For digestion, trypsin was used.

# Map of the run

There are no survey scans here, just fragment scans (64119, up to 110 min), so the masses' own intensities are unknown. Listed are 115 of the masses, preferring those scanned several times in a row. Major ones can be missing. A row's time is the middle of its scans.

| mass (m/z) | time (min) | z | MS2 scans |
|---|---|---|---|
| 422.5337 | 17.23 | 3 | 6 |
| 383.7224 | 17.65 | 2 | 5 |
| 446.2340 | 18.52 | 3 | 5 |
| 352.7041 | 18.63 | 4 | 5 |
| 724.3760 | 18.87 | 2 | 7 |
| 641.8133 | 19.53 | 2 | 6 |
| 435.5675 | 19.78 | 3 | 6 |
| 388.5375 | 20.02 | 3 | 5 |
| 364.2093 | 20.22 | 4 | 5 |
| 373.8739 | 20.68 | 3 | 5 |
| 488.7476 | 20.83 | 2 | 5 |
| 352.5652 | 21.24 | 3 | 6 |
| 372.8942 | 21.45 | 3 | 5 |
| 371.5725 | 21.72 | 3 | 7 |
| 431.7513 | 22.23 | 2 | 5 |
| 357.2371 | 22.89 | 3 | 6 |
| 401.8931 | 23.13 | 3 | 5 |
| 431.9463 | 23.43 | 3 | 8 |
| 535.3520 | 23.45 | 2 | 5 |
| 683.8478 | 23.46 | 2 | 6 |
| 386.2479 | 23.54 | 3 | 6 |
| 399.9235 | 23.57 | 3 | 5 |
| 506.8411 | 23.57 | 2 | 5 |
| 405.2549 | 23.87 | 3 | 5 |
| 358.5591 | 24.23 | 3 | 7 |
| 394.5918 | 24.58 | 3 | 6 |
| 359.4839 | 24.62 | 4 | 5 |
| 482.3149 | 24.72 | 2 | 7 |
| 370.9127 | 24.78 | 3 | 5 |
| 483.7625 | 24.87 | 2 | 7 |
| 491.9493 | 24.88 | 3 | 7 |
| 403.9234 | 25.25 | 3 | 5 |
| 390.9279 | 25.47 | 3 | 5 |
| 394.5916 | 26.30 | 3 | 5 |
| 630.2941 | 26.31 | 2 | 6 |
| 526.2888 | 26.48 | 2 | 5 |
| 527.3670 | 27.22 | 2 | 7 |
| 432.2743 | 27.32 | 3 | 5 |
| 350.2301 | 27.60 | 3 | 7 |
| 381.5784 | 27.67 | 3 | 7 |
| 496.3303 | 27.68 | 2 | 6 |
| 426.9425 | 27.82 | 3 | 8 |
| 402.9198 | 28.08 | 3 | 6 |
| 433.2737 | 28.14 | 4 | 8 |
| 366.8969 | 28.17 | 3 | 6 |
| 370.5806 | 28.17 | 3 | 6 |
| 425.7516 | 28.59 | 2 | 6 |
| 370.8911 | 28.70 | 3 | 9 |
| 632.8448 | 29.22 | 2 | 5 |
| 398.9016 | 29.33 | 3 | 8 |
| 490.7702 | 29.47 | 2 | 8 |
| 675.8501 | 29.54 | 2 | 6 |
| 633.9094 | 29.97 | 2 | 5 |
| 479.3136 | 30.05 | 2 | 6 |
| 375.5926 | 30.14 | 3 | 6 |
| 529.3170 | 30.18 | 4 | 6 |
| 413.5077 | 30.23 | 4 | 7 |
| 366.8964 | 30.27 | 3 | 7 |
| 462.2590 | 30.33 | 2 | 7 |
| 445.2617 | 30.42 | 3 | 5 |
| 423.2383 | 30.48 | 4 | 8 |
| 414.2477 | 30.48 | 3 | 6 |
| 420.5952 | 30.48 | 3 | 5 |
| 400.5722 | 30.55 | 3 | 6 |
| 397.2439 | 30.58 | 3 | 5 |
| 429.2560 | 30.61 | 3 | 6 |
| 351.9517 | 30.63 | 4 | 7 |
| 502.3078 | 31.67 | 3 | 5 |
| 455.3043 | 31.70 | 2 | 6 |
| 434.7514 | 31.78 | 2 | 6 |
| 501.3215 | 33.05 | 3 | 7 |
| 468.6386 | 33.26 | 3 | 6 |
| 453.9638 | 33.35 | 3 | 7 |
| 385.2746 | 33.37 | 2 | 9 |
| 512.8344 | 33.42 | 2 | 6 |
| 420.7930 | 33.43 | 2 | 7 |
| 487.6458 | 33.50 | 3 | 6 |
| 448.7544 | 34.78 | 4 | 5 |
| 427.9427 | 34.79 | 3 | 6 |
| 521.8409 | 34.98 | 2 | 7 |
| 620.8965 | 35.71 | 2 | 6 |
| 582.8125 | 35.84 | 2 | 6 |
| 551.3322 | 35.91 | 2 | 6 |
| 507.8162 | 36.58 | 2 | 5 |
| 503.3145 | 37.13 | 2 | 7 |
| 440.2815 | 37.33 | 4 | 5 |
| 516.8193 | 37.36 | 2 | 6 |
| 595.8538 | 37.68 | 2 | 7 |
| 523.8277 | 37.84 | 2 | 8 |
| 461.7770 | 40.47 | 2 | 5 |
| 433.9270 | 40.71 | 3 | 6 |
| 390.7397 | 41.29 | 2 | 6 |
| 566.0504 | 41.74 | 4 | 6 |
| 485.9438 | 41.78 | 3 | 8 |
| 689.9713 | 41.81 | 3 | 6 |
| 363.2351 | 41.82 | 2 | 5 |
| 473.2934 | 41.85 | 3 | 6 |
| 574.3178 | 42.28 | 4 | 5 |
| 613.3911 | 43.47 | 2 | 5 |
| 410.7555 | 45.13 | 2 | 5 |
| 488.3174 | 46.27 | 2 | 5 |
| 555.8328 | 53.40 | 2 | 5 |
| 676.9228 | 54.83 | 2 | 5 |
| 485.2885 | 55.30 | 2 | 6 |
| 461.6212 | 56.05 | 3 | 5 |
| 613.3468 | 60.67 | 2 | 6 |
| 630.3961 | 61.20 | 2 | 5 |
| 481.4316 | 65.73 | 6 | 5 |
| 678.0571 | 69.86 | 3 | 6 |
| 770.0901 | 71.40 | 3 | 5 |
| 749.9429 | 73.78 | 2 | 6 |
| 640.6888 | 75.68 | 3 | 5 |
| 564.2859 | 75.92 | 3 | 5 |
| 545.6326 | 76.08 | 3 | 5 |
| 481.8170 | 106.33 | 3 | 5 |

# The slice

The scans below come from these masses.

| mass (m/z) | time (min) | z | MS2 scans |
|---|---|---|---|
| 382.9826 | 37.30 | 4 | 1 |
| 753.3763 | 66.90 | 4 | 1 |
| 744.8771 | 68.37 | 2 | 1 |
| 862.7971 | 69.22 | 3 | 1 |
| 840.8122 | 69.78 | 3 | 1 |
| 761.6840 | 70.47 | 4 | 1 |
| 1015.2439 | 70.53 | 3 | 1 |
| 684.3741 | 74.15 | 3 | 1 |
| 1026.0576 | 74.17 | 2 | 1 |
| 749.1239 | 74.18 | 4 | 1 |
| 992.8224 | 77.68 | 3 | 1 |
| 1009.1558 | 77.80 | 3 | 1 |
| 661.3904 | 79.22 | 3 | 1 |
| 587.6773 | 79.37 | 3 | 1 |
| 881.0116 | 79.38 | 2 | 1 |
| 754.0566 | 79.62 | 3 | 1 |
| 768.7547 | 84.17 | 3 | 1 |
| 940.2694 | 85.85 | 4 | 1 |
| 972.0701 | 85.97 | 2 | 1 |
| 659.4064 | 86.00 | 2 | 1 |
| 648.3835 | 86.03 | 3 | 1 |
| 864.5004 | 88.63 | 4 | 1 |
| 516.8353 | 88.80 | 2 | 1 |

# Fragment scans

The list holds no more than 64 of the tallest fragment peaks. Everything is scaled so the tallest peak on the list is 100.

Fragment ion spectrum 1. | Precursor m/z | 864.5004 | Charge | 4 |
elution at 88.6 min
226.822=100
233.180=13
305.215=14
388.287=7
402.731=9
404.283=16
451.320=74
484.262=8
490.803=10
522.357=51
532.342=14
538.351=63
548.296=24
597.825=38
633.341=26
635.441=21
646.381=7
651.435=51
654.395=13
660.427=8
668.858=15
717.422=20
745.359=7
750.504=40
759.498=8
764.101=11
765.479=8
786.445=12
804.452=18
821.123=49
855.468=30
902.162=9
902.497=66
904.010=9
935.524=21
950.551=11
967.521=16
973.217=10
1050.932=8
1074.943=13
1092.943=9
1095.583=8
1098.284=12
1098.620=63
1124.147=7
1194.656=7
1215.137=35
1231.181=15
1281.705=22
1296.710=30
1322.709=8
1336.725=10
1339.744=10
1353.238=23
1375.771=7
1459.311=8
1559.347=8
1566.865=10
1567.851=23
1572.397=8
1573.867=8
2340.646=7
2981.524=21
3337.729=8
Proposed sequence: [+304.2071]-AGDK[+304.2071]VEVLIDRIENENGMIVLSK[+304.2071] (prob. 0.99)
Ion assignments: y1 = 451.320 | b19 3+ = 902.497 | y2 = 538.351 | y3 = 651.435 | b17 3+ = 821.123 | y4 = 750.504 | b18 2+ = 1296.710 | b3 = 548.296 | b19 2+ = 1353.238 | b20 3+ = 935.524 | b17 2+ = 1231.181 | tag ion = 305.215 | b7 2+ = 654.395 | b15 3+ = 764.101 | b21 3+ = 973.217 | b4 2+ = 490.803 | y13 2+ = 904.010 | b21 2+ = 1459.311 | y17 2+ = 1124.147

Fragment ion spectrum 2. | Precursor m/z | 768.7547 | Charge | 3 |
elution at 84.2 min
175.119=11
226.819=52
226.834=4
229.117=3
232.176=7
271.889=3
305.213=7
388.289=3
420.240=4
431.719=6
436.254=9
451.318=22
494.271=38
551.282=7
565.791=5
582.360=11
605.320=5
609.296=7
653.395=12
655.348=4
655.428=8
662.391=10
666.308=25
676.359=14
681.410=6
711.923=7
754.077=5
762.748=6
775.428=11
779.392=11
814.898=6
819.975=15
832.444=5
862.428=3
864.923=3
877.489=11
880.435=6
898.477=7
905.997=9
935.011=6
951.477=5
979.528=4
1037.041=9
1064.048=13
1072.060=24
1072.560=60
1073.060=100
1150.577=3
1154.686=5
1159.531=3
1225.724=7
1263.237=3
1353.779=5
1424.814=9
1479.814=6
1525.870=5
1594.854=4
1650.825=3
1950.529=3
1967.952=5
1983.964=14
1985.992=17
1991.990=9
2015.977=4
Proposed sequence: [+304.2071]-MDDLTAQALK[+304.2071]DFTAR (prob. 0.99)
Ion assignments: y4 = 494.271 | b3 = 666.308 | y12 2+ = 819.975 | y1 = 175.119 | b4 = 779.392 | y13 2+ = 877.489 | b11 2+ = 905.997 | b1 = 436.254 | y10 = 1424.814 | b2 = 551.282 | tag ion = 305.213 | y8 = 1225.724 | y5 = 609.296 | b5 = 880.435 | parent-H2O 3+ = 762.748 | y14 2+ = 935.011 | b6 = 951.477 | y11 = 1525.870 | y9 = 1353.779 | y7 = 1154.686 | b12 2+ = 979.528 | b8 = 1150.577 | b5-H2O = 862.428

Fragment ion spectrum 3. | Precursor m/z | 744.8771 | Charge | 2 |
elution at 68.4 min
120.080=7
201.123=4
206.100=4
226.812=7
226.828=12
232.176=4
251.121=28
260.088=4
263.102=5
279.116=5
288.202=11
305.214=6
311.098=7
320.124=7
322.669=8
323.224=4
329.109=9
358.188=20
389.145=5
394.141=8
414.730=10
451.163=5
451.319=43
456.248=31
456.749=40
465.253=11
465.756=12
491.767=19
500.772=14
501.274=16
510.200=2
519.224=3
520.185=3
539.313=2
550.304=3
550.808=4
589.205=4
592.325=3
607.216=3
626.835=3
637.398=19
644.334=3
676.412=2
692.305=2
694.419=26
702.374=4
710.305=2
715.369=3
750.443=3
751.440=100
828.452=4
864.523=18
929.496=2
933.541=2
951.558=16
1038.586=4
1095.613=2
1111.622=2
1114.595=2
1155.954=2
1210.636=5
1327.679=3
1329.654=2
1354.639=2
Proposed sequence: MFDGSSIGGWK[+304.2071] (prob. 0.99)
Ion assignments: y4 = 751.440 | y1 = 451.319 | a2 = 251.121 | y3 = 694.419 | y2 = 637.398 | y5 = 864.523 | y6 = 951.558 | b3 = 394.141 | internal FDG = 320.124 | immonium F = 120.080 | tag ion = 305.214 | y9 = 1210.636 | b2 = 279.116 | internal FD = 263.102 | b4 = 451.163 | internal DGS = 260.088 | internal SI = 201.123 | y7 = 1038.586 | b6-H2O = 607.216 | b5-H2O = 520.185 | y8 = 1095.613 | y3-H2O = 676.412 | y6-H2O = 933.541

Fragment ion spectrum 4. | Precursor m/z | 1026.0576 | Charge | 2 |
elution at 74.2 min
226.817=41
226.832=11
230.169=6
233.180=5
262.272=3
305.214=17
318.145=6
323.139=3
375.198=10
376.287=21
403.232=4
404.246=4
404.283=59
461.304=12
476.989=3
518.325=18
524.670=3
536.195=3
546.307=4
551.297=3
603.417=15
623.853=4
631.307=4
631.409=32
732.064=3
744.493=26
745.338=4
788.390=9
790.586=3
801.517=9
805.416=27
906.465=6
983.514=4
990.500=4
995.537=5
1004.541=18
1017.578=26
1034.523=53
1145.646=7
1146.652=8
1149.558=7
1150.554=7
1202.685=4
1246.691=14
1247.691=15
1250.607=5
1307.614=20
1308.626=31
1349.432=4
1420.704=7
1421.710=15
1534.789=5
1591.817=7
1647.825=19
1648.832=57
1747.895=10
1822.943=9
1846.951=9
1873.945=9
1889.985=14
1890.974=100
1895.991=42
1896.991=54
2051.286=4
Proposed sequence: [+304.2071]-VGGLLGTDQTPYGIAER (prob. 0.99)
Ion assignments: b1 = 404.283 | y9 = 1034.523 | b4 = 631.409 | y12 13C = 1308.626 | y7 = 805.416 | b8 = 1017.578 | b5 = 744.493 | a1 = 376.287 | y12 = 1307.614 | y16 = 1647.825 | b3 = 518.325 | tag ion = 305.214 | a4 = 603.417 | b10 13C = 1247.691 | b10 = 1246.691 | b2 = 461.304 | y3 = 375.198 | b6 = 801.517 | y7-NH3 = 788.390 | b9 13C = 1146.652 | y10 13C = 1150.554 | b9 = 1145.646 | y10 = 1149.558 | y13 = 1420.704 | y8 = 906.465 | internal PYG = 318.145 | y11 = 1250.607 | internal PYGIAE = 631.307

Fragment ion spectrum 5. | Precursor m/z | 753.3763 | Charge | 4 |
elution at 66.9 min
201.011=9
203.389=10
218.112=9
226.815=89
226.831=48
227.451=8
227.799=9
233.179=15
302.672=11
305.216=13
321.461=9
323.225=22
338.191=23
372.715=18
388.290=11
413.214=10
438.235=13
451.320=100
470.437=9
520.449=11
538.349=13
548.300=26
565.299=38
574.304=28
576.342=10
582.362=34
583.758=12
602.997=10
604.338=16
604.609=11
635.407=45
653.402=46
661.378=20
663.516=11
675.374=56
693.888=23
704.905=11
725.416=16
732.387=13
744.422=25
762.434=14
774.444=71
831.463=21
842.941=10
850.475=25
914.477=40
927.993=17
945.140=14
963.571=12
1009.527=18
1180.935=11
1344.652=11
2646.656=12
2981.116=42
Proposed sequence: [+304.2071]-NGQAVGTNTIGSSEAC[+57.0215]MLGGM[+15.9949]AMK[+304.2071] with an M+1 precursor (prob. 0.90)
Ion assignments: y1 = 451.320 | b5 = 774.444 | b4 = 675.374 | y3 = 653.402 | y6 = 914.477 | y2 = 582.362 | y6-CH4SO = 850.475 | b6 = 831.463 | b3 = 604.338 | tag ion = 305.216 | a3 = 576.342

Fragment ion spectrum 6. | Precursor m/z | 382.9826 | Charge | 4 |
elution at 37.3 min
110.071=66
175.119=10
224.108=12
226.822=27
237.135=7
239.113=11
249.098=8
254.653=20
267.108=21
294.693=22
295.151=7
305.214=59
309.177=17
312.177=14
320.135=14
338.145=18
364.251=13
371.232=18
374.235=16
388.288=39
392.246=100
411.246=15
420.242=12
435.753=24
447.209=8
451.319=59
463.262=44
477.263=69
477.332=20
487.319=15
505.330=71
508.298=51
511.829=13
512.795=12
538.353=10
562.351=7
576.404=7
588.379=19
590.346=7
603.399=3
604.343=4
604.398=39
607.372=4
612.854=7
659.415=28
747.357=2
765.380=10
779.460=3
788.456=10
Proposed sequence: [+304.2071]-SLVHEAHK[+304.2071] (prob. 0.99)
Ion assignments: b1 = 392.246 | b2 = 505.330 | immonium H = 110.071 | y1 = 451.319 | tag ion = 305.214 | y5 2+ = 463.262 | b3 = 604.398 | y3 = 659.415 | b5 2+ = 435.753 | y2 2+ = 294.693 | internal HE = 267.108 | a2 = 477.332 | y2 = 588.379 | internal HEA = 338.145 | b4 2+ = 371.232 | y5 3+ = 309.177 | b2-H2O = 487.319 | internal HEA-H2O = 320.135 | a1 = 364.251 | y6 2+ = 512.795 | internal HE-CO = 239.113 | y4 = 788.456 | internal HE-H2O = 249.098 | internal VH = 237.135 | a3 = 576.404

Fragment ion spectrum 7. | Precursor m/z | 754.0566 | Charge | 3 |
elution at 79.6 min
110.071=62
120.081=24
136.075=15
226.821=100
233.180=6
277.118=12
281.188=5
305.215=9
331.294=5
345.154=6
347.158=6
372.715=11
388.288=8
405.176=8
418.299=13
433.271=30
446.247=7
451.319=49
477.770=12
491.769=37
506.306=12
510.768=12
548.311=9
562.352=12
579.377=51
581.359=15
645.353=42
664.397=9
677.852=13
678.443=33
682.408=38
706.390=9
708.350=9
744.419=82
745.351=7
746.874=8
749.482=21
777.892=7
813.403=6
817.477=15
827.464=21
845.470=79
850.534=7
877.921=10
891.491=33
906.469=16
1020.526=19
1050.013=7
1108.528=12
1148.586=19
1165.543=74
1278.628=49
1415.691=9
Proposed sequence: [+304.2071]-LYTYHLGSDEAAEALFR (prob. 0.99)
Ion assignments: b4 = 845.470 | y11 = 1165.543 | immonium H = 110.071 | y12 = 1278.628 | b3 = 682.408 | b5 2+ = 491.769 | immonium F = 120.081 | b4-H2O = 827.464 | y8 = 906.469 | a4 = 817.477 | b2 = 581.359 | immonium Y = 136.075 | b1 = 418.299 | b9 2+ = 677.852 | y10 = 1108.528 | y4 = 506.306 | b13 2+ = 877.921 | b3-H2O = 664.397 | b6 2+ = 548.311 | y6 = 706.390 | tag ion = 305.215 | y13 = 1415.691 | y13 2+ = 708.350 | b11 2+ = 777.892 | b12 2+ = 813.403
Likely co-fragmented peptide: [+304.2071]-GAPDVFEQFNTAVQK[+304.2071]/3 at m/z 753.75, with b2 = 433.271 | y1 = 451.319 | y2 = 579.377 | b4 = 645.353 | y3 = 678.443 | b5 = 744.419 | y4 = 749.482 | y5 = 850.534 | b6 = 891.491 | b7 = 1020.526 | b8 = 1148.586

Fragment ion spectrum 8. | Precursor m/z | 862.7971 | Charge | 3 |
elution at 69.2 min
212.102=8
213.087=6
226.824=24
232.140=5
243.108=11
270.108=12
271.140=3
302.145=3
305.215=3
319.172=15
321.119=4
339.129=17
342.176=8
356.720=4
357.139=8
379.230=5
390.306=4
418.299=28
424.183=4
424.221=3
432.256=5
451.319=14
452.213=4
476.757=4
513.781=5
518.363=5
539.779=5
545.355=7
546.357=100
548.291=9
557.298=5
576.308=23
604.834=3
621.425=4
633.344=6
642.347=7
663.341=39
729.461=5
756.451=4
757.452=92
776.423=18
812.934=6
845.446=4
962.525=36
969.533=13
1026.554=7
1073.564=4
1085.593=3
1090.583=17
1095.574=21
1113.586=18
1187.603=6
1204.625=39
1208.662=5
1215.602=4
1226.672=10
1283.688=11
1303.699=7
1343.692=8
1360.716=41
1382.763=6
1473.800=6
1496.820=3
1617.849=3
Proposed sequence: [+304.2071]-LQPNPDGSIGVNQVSLSGSISGR (prob. 0.99)
Ion assignments: b2 = 546.357 | b4 = 757.452 | y14 = 1360.716 | y12 = 1204.625 | y7 = 663.341 | y10 = 962.525 | b1 = 418.299 | y6 = 576.308 | b8-H2O = 1095.574 | b8 = 1113.586 | y8 = 776.423 | y11 = 1090.583 | y3 = 319.172 | b6 = 969.533 | internal PDG = 270.108 | internal NQ = 243.108 | b10 = 1283.688 | b9 = 1226.672 | y14-NH3 = 1343.692 | internal VNQ = 342.176 | internal PN = 212.102 | internal PDGS = 357.139 | y13 = 1303.699 | b7 = 1026.554 | y12-NH3 = 1187.603 | internal PD = 213.087 | y15 = 1473.800 | b11 = 1382.763 | a4 = 729.461 | y4 = 432.256 | y2 = 232.140 | b9-H2O = 1208.662 | a2 = 518.363 | a1 = 390.306 | internal PNPD = 424.183 | y11-NH3 = 1073.564 | y9-H2O = 845.446 | tag ion = 305.215 | y3-NH3 = 302.145 | internal GVN = 271.140 | a8 = 1085.593 | y17 = 1617.849

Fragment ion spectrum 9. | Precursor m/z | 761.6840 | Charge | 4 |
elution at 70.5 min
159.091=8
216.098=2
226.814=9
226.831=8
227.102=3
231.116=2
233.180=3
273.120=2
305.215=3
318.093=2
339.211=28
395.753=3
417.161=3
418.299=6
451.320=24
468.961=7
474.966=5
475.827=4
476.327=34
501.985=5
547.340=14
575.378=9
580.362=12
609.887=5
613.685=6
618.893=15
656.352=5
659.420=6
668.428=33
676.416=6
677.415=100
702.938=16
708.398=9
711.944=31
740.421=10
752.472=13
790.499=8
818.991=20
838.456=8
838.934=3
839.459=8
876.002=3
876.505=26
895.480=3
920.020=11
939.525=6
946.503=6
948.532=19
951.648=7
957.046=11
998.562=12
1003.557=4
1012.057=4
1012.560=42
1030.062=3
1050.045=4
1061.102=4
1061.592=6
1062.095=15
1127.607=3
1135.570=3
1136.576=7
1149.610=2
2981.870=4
Proposed sequence: [+304.2071]-TK[+304.2071]IPTSVSVDDSGQVMIPEK[+304.2071] (prob. 0.99)
Ion assignments: y3 = 677.415 | b14 2+ = 1012.560 | b3 2+ = 476.327 | b7 2+ = 668.428 | b8 2+ = 711.944 | y3 2+ = 339.211 | b11 2+ = 876.505 | y1 = 451.320 | b10 2+ = 818.991 | b13 2+ = 948.532 | b8-H2O 2+ = 702.938 | b6 2+ = 618.893 | b15 2+ = 1062.095 | b9-H2O 2+ = 752.472 | y2 = 580.362 | b12 2+ = 920.020 | b5 2+ = 575.378 | y4 = 790.499 | b3 = 951.648 | b7-H2O 2+ = 659.420 | b13-H2O 2+ = 939.525 | b6-H2O 2+ = 609.887 | b14-H2O 2+ = 1003.557 | tag ion = 305.215 | internal SVDD = 417.161 | b16 2+ = 1127.607 | internal PE = 227.102 | y4 2+ = 395.753 | internal DDS = 318.093 | internal SGQ = 273.120 | internal VM = 231.116

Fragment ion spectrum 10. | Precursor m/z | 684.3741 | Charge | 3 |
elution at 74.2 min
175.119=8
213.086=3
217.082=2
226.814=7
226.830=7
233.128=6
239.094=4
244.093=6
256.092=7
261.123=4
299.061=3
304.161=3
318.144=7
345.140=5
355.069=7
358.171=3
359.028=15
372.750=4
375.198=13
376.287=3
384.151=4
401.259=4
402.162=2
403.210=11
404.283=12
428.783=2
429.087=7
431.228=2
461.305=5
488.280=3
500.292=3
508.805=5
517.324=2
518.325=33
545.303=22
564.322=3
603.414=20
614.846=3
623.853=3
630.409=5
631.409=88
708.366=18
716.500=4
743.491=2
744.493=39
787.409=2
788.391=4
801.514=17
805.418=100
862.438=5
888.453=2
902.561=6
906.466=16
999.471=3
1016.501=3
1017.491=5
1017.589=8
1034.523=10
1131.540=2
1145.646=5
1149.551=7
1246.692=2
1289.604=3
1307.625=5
Same neutral mass as scan 4, at another charge and at about the same time. Shared peaks include that scan's b9, b10, y3, y7, y8, y9, y10 and y12.
Proposed sequence: [+304.2071]-VGGLLGTDQTPYGIAER (prob. 0.99)
Ion assignments: y7 = 805.418 | b4 = 631.409 | b5 = 744.493 | b3 = 518.325 | y5 = 545.303 | a4 = 603.414 | y6 = 708.366 | b6 = 801.514 | y8 = 906.466 | y3 = 375.198 | b1 = 404.283 | y7 2+ = 403.210 | y9 = 1034.523 | b8 = 1017.589 | y1 = 175.119 | y10 = 1149.551 | internal PYG = 318.144 | internal PY-CO = 233.128 | internal DQ = 244.093 | b7 = 902.561 | b2 = 461.305 | y12 = 1307.625 | y9-NH3 = 1017.491 | b9 = 1145.646 | internal TDQ = 345.140 | a5 = 716.500 | y7-NH3 = 788.391 | internal PY = 261.123 | y4 = 488.280 | a1 = 376.287 | y2 = 304.161 | y3-NH3 = 358.171 | y12-H2O = 1289.604 | y8-H2O = 888.453 | internal TD = 217.082 | y7-H2O = 787.409 | internal PYGI = 431.228 | internal GTDQ = 402.162 | b10 = 1246.692 | y10-H2O = 1131.540

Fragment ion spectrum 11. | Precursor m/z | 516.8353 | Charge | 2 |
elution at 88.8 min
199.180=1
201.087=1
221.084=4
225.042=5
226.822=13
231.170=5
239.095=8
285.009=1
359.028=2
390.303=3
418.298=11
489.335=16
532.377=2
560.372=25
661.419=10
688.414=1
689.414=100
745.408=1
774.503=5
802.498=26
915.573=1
Proposed sequence: [+304.2071]-LAAELLV (prob. 0.95)
Ion assignments: b4 = 689.414 | b5 = 802.498 | b3 = 560.372 | b2 = 489.335 | b1 = 418.298 | a4 = 661.419 | a5 = 774.503 | y2 = 231.170 | a1 = 390.303 | a3 = 532.377 | internal AE = 201.087

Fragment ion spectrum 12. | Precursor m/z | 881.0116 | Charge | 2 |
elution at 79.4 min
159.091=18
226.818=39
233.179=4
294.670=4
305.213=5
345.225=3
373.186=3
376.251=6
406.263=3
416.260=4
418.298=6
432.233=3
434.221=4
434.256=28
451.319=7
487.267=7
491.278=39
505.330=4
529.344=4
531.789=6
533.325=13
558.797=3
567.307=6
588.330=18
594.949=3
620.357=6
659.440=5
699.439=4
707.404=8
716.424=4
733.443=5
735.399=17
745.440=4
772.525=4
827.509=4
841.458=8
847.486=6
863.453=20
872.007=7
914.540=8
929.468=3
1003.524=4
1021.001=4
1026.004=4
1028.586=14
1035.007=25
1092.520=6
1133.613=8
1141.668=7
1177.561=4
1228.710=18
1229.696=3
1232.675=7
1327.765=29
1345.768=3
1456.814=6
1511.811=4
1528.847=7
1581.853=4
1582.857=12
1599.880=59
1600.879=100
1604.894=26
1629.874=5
Proposed sequence: [+304.2071]-EVSLNSGAAVLAGLR (prob. 0.99)
Ion assignments: y14 = 1327.765 | b1 = 434.256 | y13 = 1228.710 | y11 = 1028.586 | b2 = 533.325 | b9 = 1133.613 | y10 = 914.540 | y12 = 1141.668 | parent-H2O 2+ = 872.007 | b10 = 1232.675 | b3 = 620.357 | b5 = 847.486 | b4 = 733.443 | tag ion = 305.213 | a2 = 505.330 | y5 = 529.344 | y9 = 827.509 | y4 = 416.260 | y3 = 345.225 | b11 = 1345.768 | a1 = 406.263

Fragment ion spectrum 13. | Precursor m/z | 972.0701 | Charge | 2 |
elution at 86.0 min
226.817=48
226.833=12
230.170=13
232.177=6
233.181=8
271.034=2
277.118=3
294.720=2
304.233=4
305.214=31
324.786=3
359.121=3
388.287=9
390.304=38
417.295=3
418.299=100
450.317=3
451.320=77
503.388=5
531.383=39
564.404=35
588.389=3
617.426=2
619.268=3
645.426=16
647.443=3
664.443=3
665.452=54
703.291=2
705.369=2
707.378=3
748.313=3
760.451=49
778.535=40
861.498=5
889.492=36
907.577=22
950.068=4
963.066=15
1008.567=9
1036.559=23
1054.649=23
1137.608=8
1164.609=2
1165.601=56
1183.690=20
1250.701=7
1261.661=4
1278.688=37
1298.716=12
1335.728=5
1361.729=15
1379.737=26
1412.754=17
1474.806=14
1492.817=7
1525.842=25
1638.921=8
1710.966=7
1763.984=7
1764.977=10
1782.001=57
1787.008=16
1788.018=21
Proposed sequence: [+304.2071]-IINDEFELTLK[+304.2071] (prob. 0.99)
Ion assignments: b1 = 418.299 | y1 = 451.320 | b7 = 1165.601 | y3 = 665.452 | b4 = 760.451 | y4 = 778.535 | b2 = 531.383 | a1 = 390.304 | b8 = 1278.688 | b5 = 889.492 | y2 = 564.404 | tag ion = 305.214 | b9 = 1379.737 | y10 = 1525.842 | b6 = 1036.559 | y6 = 1054.649 | y5 = 907.577 | y7 = 1183.690 | y9 = 1412.754 | b3 = 645.426 | b9-H2O = 1361.729 | parent-H2O 2+ = 963.066 | b10-H2O = 1474.806 | y8 = 1298.716 | a6 = 1008.567 | a7 = 1137.608 | b10 = 1492.817 | a8 = 1250.701 | a5 = 861.498 | a2 = 503.388 | b8-NH3 = 1261.661 | internal NDE = 359.121 | y3-H2O = 647.443 | internal EF = 277.118 | a3 = 617.426

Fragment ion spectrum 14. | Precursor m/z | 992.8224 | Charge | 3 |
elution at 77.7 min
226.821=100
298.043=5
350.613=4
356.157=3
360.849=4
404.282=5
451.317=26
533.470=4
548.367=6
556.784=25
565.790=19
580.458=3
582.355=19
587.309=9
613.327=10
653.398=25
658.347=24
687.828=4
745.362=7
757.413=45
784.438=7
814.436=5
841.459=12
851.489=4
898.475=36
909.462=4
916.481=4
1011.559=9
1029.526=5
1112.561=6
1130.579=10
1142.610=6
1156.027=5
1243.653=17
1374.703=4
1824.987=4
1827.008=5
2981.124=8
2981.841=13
Proposed sequence: [+304.2071]-N[-17.0265]GQAVGTNTIGSSEAC[+57.0215]MLGGMAMK[+304.2071] (prob. 0.50); alternatively [+304.2071]-NGQ[-17.0265]AVGTNTIGSSEAC[+57.0215]MLGGMAMK[+304.2071] (prob. 0.25); alternatively another sequence or form (prob. 0.25)
Too few site-determining ions to place the modification firmly.
Ion assignments under the best match: b5 = 757.413 | y6 = 898.475 | y1 = 451.317 | y3 = 653.398 | b4 = 658.347 | y2 = 582.355 | b10 = 1243.653 | y5 = 841.459 | b9 = 1130.579 | b3 = 587.309 | y7 = 1011.559 | y4 = 784.438 | b9-H2O = 1112.561 | y8 = 1142.610 | b8 = 1029.526 | b6 = 814.436

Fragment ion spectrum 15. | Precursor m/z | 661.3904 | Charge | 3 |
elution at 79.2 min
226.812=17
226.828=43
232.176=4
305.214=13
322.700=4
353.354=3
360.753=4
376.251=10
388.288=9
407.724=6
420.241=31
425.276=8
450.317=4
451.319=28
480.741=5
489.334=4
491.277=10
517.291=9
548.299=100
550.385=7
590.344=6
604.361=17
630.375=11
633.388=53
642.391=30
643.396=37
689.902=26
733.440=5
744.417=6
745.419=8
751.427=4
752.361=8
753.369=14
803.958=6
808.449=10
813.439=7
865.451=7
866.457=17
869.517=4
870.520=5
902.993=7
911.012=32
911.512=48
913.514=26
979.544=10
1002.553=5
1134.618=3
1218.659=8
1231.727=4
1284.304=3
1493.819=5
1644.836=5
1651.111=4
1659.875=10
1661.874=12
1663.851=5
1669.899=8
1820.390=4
Proposed sequence: [+304.2071]-ALDFGPIDELRK[+304.2071] (prob. 0.99)
Ion assignments: y1 = 451.319 | y9 2+ = 689.902 | b3 = 604.361 | tag ion = 305.214 | b1 = 376.251 | b5 = 808.449 | y4 2+ = 425.276 | y11 2+ = 803.958 | y10 = 1493.819 | b2 = 489.334 | y8 = 1231.727 | b4 = 751.427 | y3 2+ = 360.753
Likely co-fragmented peptide: [+304.2071]-DPLNSM[+15.9949]MNIPAVLSR/3 at m/z 660.02, with b2 = 517.291 | b3 = 630.375 | y6 = 642.391 | b4 = 744.417 | y8 = 869.517

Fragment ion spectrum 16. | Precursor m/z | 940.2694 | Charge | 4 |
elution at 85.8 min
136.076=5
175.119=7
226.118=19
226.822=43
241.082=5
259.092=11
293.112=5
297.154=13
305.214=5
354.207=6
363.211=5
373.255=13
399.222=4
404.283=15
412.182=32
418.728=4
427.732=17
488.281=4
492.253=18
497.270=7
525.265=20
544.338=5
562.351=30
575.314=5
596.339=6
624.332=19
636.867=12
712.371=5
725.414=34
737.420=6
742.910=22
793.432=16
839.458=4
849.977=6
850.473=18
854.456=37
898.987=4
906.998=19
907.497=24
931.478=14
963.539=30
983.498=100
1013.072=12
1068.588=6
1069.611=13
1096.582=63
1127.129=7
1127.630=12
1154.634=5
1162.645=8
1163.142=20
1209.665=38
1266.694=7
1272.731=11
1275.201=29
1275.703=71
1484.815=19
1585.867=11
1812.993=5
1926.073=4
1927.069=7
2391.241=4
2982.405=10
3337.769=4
Proposed sequence: [+304.2071]-VGTYEELIPQADLVINLTPDK[+304.2071]QHSDVVR (prob. 0.99)
Ion assignments: b6 = 983.498 | y20 2+ 13C = 1275.703 | b7 = 1096.582 | b8 = 1209.665 | b5 = 854.456 | b4 = 725.414 | internal PQAD = 412.182 | b3 = 562.351 | y14 2+ = 963.539 | y20 2+ = 1275.201 | y13 2+ 13C = 907.497 | y10 2+ = 742.910 | internal PQADL = 525.265 | y18 2+ 13C = 1163.142 | y13 2+ = 906.998 | y10 = 1484.815 | internal PQADLV = 624.332 | internal PQ = 226.118 | y20 3+ = 850.473 | y11 2+ = 793.432 | b1 = 404.283 | internal PQA = 297.154 | y3 = 373.255 | y16 2+ = 1069.611 | y17 2+ 13C = 1127.630 | y15 2+ = 1013.072 | y8 2+ = 636.867 | internal EE = 259.092 | y11 = 1585.867 | y8 = 1272.731 | y18 2+ = 1162.645 | y14 13C = 1927.069 | y17 2+ = 1127.129 | y1 = 175.119 | y20-NH3 2+ = 1266.694 | y12 2+ = 849.977 | a7 = 1068.588 | internal YE = 293.112 | y6 = 712.371 | immonium Y = 136.076 | y5 = 575.314 | tag ion = 305.214 | y13 = 1812.993 | internal EE-H2O = 241.082 | b3-H2O = 544.338 | internal ADLV = 399.222 | y14 = 1926.073 | y4 = 488.281 | y27-NH3 = 3337.769

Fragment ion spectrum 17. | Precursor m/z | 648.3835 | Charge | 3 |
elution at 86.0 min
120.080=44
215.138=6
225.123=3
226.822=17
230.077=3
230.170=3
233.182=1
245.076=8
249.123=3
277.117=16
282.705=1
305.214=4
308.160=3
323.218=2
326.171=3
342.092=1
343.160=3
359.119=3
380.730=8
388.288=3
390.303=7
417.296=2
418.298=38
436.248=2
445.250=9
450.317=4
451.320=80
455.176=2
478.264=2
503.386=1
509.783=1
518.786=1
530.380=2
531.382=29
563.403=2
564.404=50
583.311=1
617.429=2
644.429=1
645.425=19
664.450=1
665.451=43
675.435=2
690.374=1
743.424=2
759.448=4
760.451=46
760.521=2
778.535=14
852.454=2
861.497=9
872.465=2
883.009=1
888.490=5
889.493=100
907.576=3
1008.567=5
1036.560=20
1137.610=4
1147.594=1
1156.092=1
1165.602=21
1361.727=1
The same neutral mass as scan 13, in a different charge state and at about the same time. Recurring here: scan 13's b5, b6, b7, y1, y2, y3, y4 and y5.
Proposed sequence: [+304.2071]-IINDEFELTLK[+304.2071] (prob. 0.99)
Ion assignments: b5 = 889.493 | y1 = 451.320 | y2 = 564.404 | b4 = 760.451 | immonium F = 120.080 | y3 = 665.451 | b1 = 418.298 | b2 = 531.382 | b7 = 1165.602 | b6 = 1036.560 | b3 = 645.425 | internal EF = 277.117 | y4 = 778.535 | a5 = 861.497 | internal DE = 245.076 | a1 = 390.303 | internal LT = 215.138 | a6 = 1008.567 | tag ion = 305.214 | a7 = 1137.610 | y5 = 907.576 | internal NDE = 359.119 | internal EF-CO = 249.123 | internal ND = 230.077 | internal IND = 343.160 | b5-NH3 = 872.465 | y4-H2O = 760.521 | b4-NH3 = 743.424 | a3 = 617.429 | y2 2+ = 282.705 | b7-H2O = 1147.594 | b9-H2O = 1361.727 | a2 = 503.386

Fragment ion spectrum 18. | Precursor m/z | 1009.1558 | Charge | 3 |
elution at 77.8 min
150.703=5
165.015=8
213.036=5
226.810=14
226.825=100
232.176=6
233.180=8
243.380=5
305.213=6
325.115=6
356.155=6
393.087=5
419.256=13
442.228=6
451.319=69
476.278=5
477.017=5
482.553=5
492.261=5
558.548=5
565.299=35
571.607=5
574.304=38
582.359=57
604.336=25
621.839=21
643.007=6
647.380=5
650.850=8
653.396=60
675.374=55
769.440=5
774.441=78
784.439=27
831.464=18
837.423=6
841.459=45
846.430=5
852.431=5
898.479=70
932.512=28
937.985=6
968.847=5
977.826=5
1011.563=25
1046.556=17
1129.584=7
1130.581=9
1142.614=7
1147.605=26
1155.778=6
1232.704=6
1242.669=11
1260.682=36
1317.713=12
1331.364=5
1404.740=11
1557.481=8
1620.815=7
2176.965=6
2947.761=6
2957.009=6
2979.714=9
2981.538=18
Proposed sequence: [+304.2071]-NGQAVGTNTIGSSEAC[+57.0215]M[+15.9949]LGGM[+15.9949]AMK[+304.2071] (prob. 0.90)
Ion assignments: b5 = 774.441 | y1 = 451.319 | y3 = 653.396 | y2 = 582.359 | b4 = 675.374 | b10 = 1260.682 | b7 = 932.512 | b9 = 1147.605 | b3 = 604.336 | b6 = 831.464 | b8 = 1046.556 | b1 = 419.256 | b11 = 1317.713 | b12 = 1404.740 | b10-H2O = 1242.669 | b9-NH3 = 1130.581 | b9-H2O = 1129.584 | b14 = 1620.815 | tag ion = 305.213 | a4 = 647.380 | b2 = 476.278

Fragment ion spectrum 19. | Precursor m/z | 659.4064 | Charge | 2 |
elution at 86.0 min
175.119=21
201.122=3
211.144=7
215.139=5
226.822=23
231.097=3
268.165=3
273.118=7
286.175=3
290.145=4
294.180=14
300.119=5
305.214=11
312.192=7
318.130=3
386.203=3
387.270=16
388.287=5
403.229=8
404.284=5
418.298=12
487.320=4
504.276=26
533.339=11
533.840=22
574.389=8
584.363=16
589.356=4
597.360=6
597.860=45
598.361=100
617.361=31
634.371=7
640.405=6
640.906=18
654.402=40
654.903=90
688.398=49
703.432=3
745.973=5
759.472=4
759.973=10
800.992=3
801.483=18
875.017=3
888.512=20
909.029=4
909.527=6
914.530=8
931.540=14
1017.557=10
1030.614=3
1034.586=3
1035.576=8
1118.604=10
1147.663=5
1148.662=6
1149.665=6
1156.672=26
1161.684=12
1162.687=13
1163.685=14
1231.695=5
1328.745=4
Proposed sequence: [+304.2071]-VGLIEDVLR (prob. 0.90)
Ion assignments: y1 = 175.119 | y3 = 387.270 | b6 = 931.540 | tag ion = 305.214 | y8 = 914.530 | b3 = 574.389 | b1 = 404.284 | b7 = 1030.614
Likely co-fragmented peptide: [+304.2071]-LSEK[+304.2071]ELPLTESLALTIDR/4 at m/z 659.89, with y2 = 290.145 | y3 = 403.229 | y4 = 504.276 | y5 = 617.361 | b3 = 634.371 | y6 = 688.398 | y7 = 801.483 | y8 = 888.512 | y9 = 1017.557 | y10 = 1118.604 | y11 = 1231.695 | y12 = 1328.745

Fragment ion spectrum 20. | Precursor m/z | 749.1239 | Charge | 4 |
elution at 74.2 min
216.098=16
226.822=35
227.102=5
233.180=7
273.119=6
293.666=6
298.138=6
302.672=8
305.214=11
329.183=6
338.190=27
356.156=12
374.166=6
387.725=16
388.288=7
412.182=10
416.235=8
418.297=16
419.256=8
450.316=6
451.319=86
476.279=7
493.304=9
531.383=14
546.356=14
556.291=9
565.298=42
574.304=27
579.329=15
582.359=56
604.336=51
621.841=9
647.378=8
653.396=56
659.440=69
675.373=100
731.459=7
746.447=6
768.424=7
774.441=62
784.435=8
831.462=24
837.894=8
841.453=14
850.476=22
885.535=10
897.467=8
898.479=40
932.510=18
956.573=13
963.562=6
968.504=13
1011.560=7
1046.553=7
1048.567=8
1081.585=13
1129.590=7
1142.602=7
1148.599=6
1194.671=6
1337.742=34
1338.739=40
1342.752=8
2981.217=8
Compared with scan 18, this peptide measures about 31.98 Da lighter. The peaks in common include scan 18's b4, b5, b6, b7, b8, y1, y2 and y3.
Proposed sequence: [+304.2071]-NGQAVGTNTIGSSEAC[+57.0215]MLGGMAMK[+304.2071] (prob. 0.99)
Ion assignments: b4 = 675.373 | y1 = 451.319 | b5 = 774.441 | y3 = 653.396 | y2 = 582.359 | b3 = 604.336 | y6 = 898.479 | b6 = 831.462 | b7 = 932.510 | internal TN = 216.098 | y5 = 841.453 | tag ion = 305.214 | b1 = 419.256 | a4 = 647.378 | y4 = 784.435 | b8 = 1046.553 | y7 = 1011.560 | b9-H2O = 1129.590 | b2 = 476.279 | y8 = 1142.602 | internal GTNT = 374.166 | a5 = 746.447 | internal GTN = 273.119 | internal NTI = 329.183
Likely co-fragmented peptide: [+304.2071]-LIAEAMDK[+304.2071]/2 at m/z 749.94, with b2 = 531.383 | b4 = 731.459 | y4 = 768.424 | y5 = 897.467 | y6 = 968.504 | b7 = 1048.567 | y7 = 1081.585

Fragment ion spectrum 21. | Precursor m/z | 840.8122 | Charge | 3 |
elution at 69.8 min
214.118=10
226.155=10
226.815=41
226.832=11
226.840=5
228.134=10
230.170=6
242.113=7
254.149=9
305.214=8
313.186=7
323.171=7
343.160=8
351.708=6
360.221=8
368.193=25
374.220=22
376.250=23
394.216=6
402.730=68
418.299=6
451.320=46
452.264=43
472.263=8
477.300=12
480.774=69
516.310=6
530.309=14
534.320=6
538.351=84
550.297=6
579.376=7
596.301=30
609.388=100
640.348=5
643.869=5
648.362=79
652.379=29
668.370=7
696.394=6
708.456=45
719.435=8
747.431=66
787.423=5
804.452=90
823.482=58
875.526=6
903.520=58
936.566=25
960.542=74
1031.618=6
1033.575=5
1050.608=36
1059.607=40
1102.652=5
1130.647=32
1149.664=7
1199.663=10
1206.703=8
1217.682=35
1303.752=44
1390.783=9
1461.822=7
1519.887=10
Proposed sequence: [+304.2071]-ATGNVGVGVASPGVNLDVASK[+304.2071] (prob. 0.99)
Ion assignments: y3 = 609.388 | b6 = 804.452 | y2 = 538.351 | b4 = 648.362 | b8 = 960.542 | b5 = 747.431 | y5 = 823.482 | b7 = 903.520 | y1 = 451.320 | y4 = 708.456 | y10 = 1303.752 | b9 = 1059.607 | y7 = 1050.608 | b11 = 1217.682 | b10 = 1130.647 | internal PGVNLD = 596.301 | y10 2+ = 652.379 | y6 = 936.566 | internal PGVN = 368.193 | b1 = 376.250 | b2 = 477.300 | internal NL = 228.134 | internal NV = 214.118 | b11-H2O = 1199.663 | y11 = 1390.783 | internal PGV = 254.149 | a5 = 719.435 | internal NLD = 343.160 | y9 = 1206.703 | tag ion = 305.214 | internal SPG = 242.113 | y12 = 1461.822 | internal VGVG = 313.186 | b3-H2O = 516.310 | b3 = 534.320 | a7 = 875.526 | a9 = 1031.618 | b6-NH3 = 787.423 | y7-NH3 = 1033.575 | y10-NH3 2+ = 643.869 | a10 = 1102.652

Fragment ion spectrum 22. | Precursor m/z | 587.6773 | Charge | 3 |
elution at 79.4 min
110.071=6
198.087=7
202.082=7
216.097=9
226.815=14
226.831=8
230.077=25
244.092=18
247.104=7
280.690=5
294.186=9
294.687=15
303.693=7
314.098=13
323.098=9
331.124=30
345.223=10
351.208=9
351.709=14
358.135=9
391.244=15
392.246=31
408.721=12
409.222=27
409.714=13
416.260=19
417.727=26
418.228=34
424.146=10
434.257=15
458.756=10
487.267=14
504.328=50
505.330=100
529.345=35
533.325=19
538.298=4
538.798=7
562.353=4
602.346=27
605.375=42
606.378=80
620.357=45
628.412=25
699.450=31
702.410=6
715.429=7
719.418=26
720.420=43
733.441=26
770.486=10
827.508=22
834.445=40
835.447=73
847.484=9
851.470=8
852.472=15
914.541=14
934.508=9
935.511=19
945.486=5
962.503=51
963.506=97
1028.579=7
The same neutral mass as scan 12, at another charge and at about the same time. Recurring here: that scan's b4, b5, y3, y4, y5, y9, y10 and y11.
Proposed sequence: [+304.2071]-EVSLNSGAAVLAGLR (prob. 0.99)
Ion assignments: a2 = 505.330 | b3 = 620.357 | y5 = 529.345 | y7 = 699.450 | b3-H2O = 602.346 | b4 = 733.441 | y6 = 628.412 | y9 = 827.508 | b2 = 533.325 | y4 = 416.260 | b1 = 434.257 | y10 = 914.541 | y8 = 770.486 | y3 = 345.223 | b5 = 847.484 | b6 = 934.508 | internal SGA = 216.097 | y11 = 1028.579 | b4-H2O = 715.429 | internal SGA-H2O = 198.087

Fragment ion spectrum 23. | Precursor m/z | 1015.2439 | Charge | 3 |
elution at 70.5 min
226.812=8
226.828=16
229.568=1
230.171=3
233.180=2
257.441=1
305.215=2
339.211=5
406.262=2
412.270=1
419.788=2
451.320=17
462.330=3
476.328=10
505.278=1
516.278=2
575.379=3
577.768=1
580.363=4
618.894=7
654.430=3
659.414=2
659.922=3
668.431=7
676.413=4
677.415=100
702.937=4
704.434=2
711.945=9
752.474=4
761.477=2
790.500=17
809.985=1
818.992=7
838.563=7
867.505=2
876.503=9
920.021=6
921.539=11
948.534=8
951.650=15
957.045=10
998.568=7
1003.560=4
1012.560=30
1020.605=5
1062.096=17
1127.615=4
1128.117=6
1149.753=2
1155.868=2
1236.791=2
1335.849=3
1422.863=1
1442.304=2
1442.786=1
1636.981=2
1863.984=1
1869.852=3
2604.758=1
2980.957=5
Same neutral mass as scan 9, at another charge and at about the same time. Recurring here: that scan's b14 2+, b15 2+, b16 2+, y1, y2, y3, y3 2+ and y4.
Proposed sequence: [+304.2071]-TK[+304.2071]IPTSVSVDDSGQVMIPEK[+304.2071] (prob. 0.99)
Ion assignments: y3 = 677.415 | b14 2+ = 1012.560 | y4 = 790.500 | b15 2+ = 1062.096 | y1 = 451.320 | b3 = 951.650 | y5 = 921.539 | b3 2+ = 476.328 | b11 2+ = 876.503 | b8 2+ = 711.945 | b13 2+ = 948.534 | b2 = 838.563 | b7 2+ = 668.431 | b10 2+ = 818.992 | b6 2+ = 618.894 | b16 2+ 13C = 1128.117 | b12 2+ = 920.021 | y6 = 1020.605 | y3 2+ = 339.211 | y2 = 580.363 | b14-H2O 2+ = 1003.560 | b9-H2O 2+ = 752.474 | b8-H2O 2+ = 702.937 | b16 2+ = 1127.615 | b5 2+ = 575.379 | b7 = 1335.849 | b7-NH3 2+ = 659.922 | b10 = 1636.981 | tag ion = 305.215 | b1 = 406.262 | b5 = 1149.753 | b9 2+ = 761.477 | b6 = 1236.791 | b2 2+ = 419.788 | b11-H2O 2+ = 867.505 | b10-H2O 2+ = 809.985

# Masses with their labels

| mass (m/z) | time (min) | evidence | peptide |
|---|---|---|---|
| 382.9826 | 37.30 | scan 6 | [+304.2071]-SLVHEAHK[+304.2071] |
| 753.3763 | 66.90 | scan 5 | [+304.2071]-NGQAVGTNTIGSSEAC[+57.0215]MLGGM[+15.9949]AMK[+304.2071] with an M+1 precursor |
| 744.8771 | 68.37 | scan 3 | MFDGSSIGGWK[+304.2071] |
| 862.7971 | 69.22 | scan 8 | [+304.2071]-LQPNPDGSIGVNQVSLSGSISGR |
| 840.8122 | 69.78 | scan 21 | [+304.2071]-ATGNVGVGVASPGVNLDVASK[+304.2071] |
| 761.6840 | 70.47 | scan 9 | [+304.2071]-TK[+304.2071]IPTSVSVDDSGQVMIPEK[+304.2071] |
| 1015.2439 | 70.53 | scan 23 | [+304.2071]-TK[+304.2071]IPTSVSVDDSGQVMIPEK[+304.2071] |
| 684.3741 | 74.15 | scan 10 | [+304.2071]-VGGLLGTDQTPYGIAER |
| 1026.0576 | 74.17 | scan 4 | [+304.2071]-VGGLLGTDQTPYGIAER |
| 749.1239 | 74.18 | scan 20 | [+304.2071]-NGQAVGTNTIGSSEAC[+57.0215]MLGGMAMK[+304.2071] |
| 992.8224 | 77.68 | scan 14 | [+304.2071]-N[-17.0265]GQAVGTNTIGSSEAC[+57.0215]MLGGMAMK[+304.2071] (only a guess) |
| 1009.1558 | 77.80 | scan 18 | [+304.2071]-NGQAVGTNTIGSSEAC[+57.0215]M[+15.9949]LGGM[+15.9949]AMK[+304.2071] |
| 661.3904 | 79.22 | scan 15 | [+304.2071]-ALDFGPIDELRK[+304.2071] |
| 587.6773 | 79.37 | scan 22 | [+304.2071]-EVSLNSGAAVLAGLR |
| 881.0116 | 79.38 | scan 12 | [+304.2071]-EVSLNSGAAVLAGLR |
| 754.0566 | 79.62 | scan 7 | [+304.2071]-LYTYHLGSDEAAEALFR |
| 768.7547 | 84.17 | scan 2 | [+304.2071]-MDDLTAQALK[+304.2071]DFTAR |
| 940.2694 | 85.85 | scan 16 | [+304.2071]-VGTYEELIPQADLVINLTPDK[+304.2071]QHSDVVR |
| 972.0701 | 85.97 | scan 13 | [+304.2071]-IINDEFELTLK[+304.2071] |
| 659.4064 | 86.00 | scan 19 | [+304.2071]-VGLIEDVLR |
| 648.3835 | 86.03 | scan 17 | [+304.2071]-IINDEFELTLK[+304.2071] |
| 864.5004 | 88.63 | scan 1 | [+304.2071]-AGDK[+304.2071]VEVLIDRIENENGMIVLSK[+304.2071] |
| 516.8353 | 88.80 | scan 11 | [+304.2071]-LAAELLV |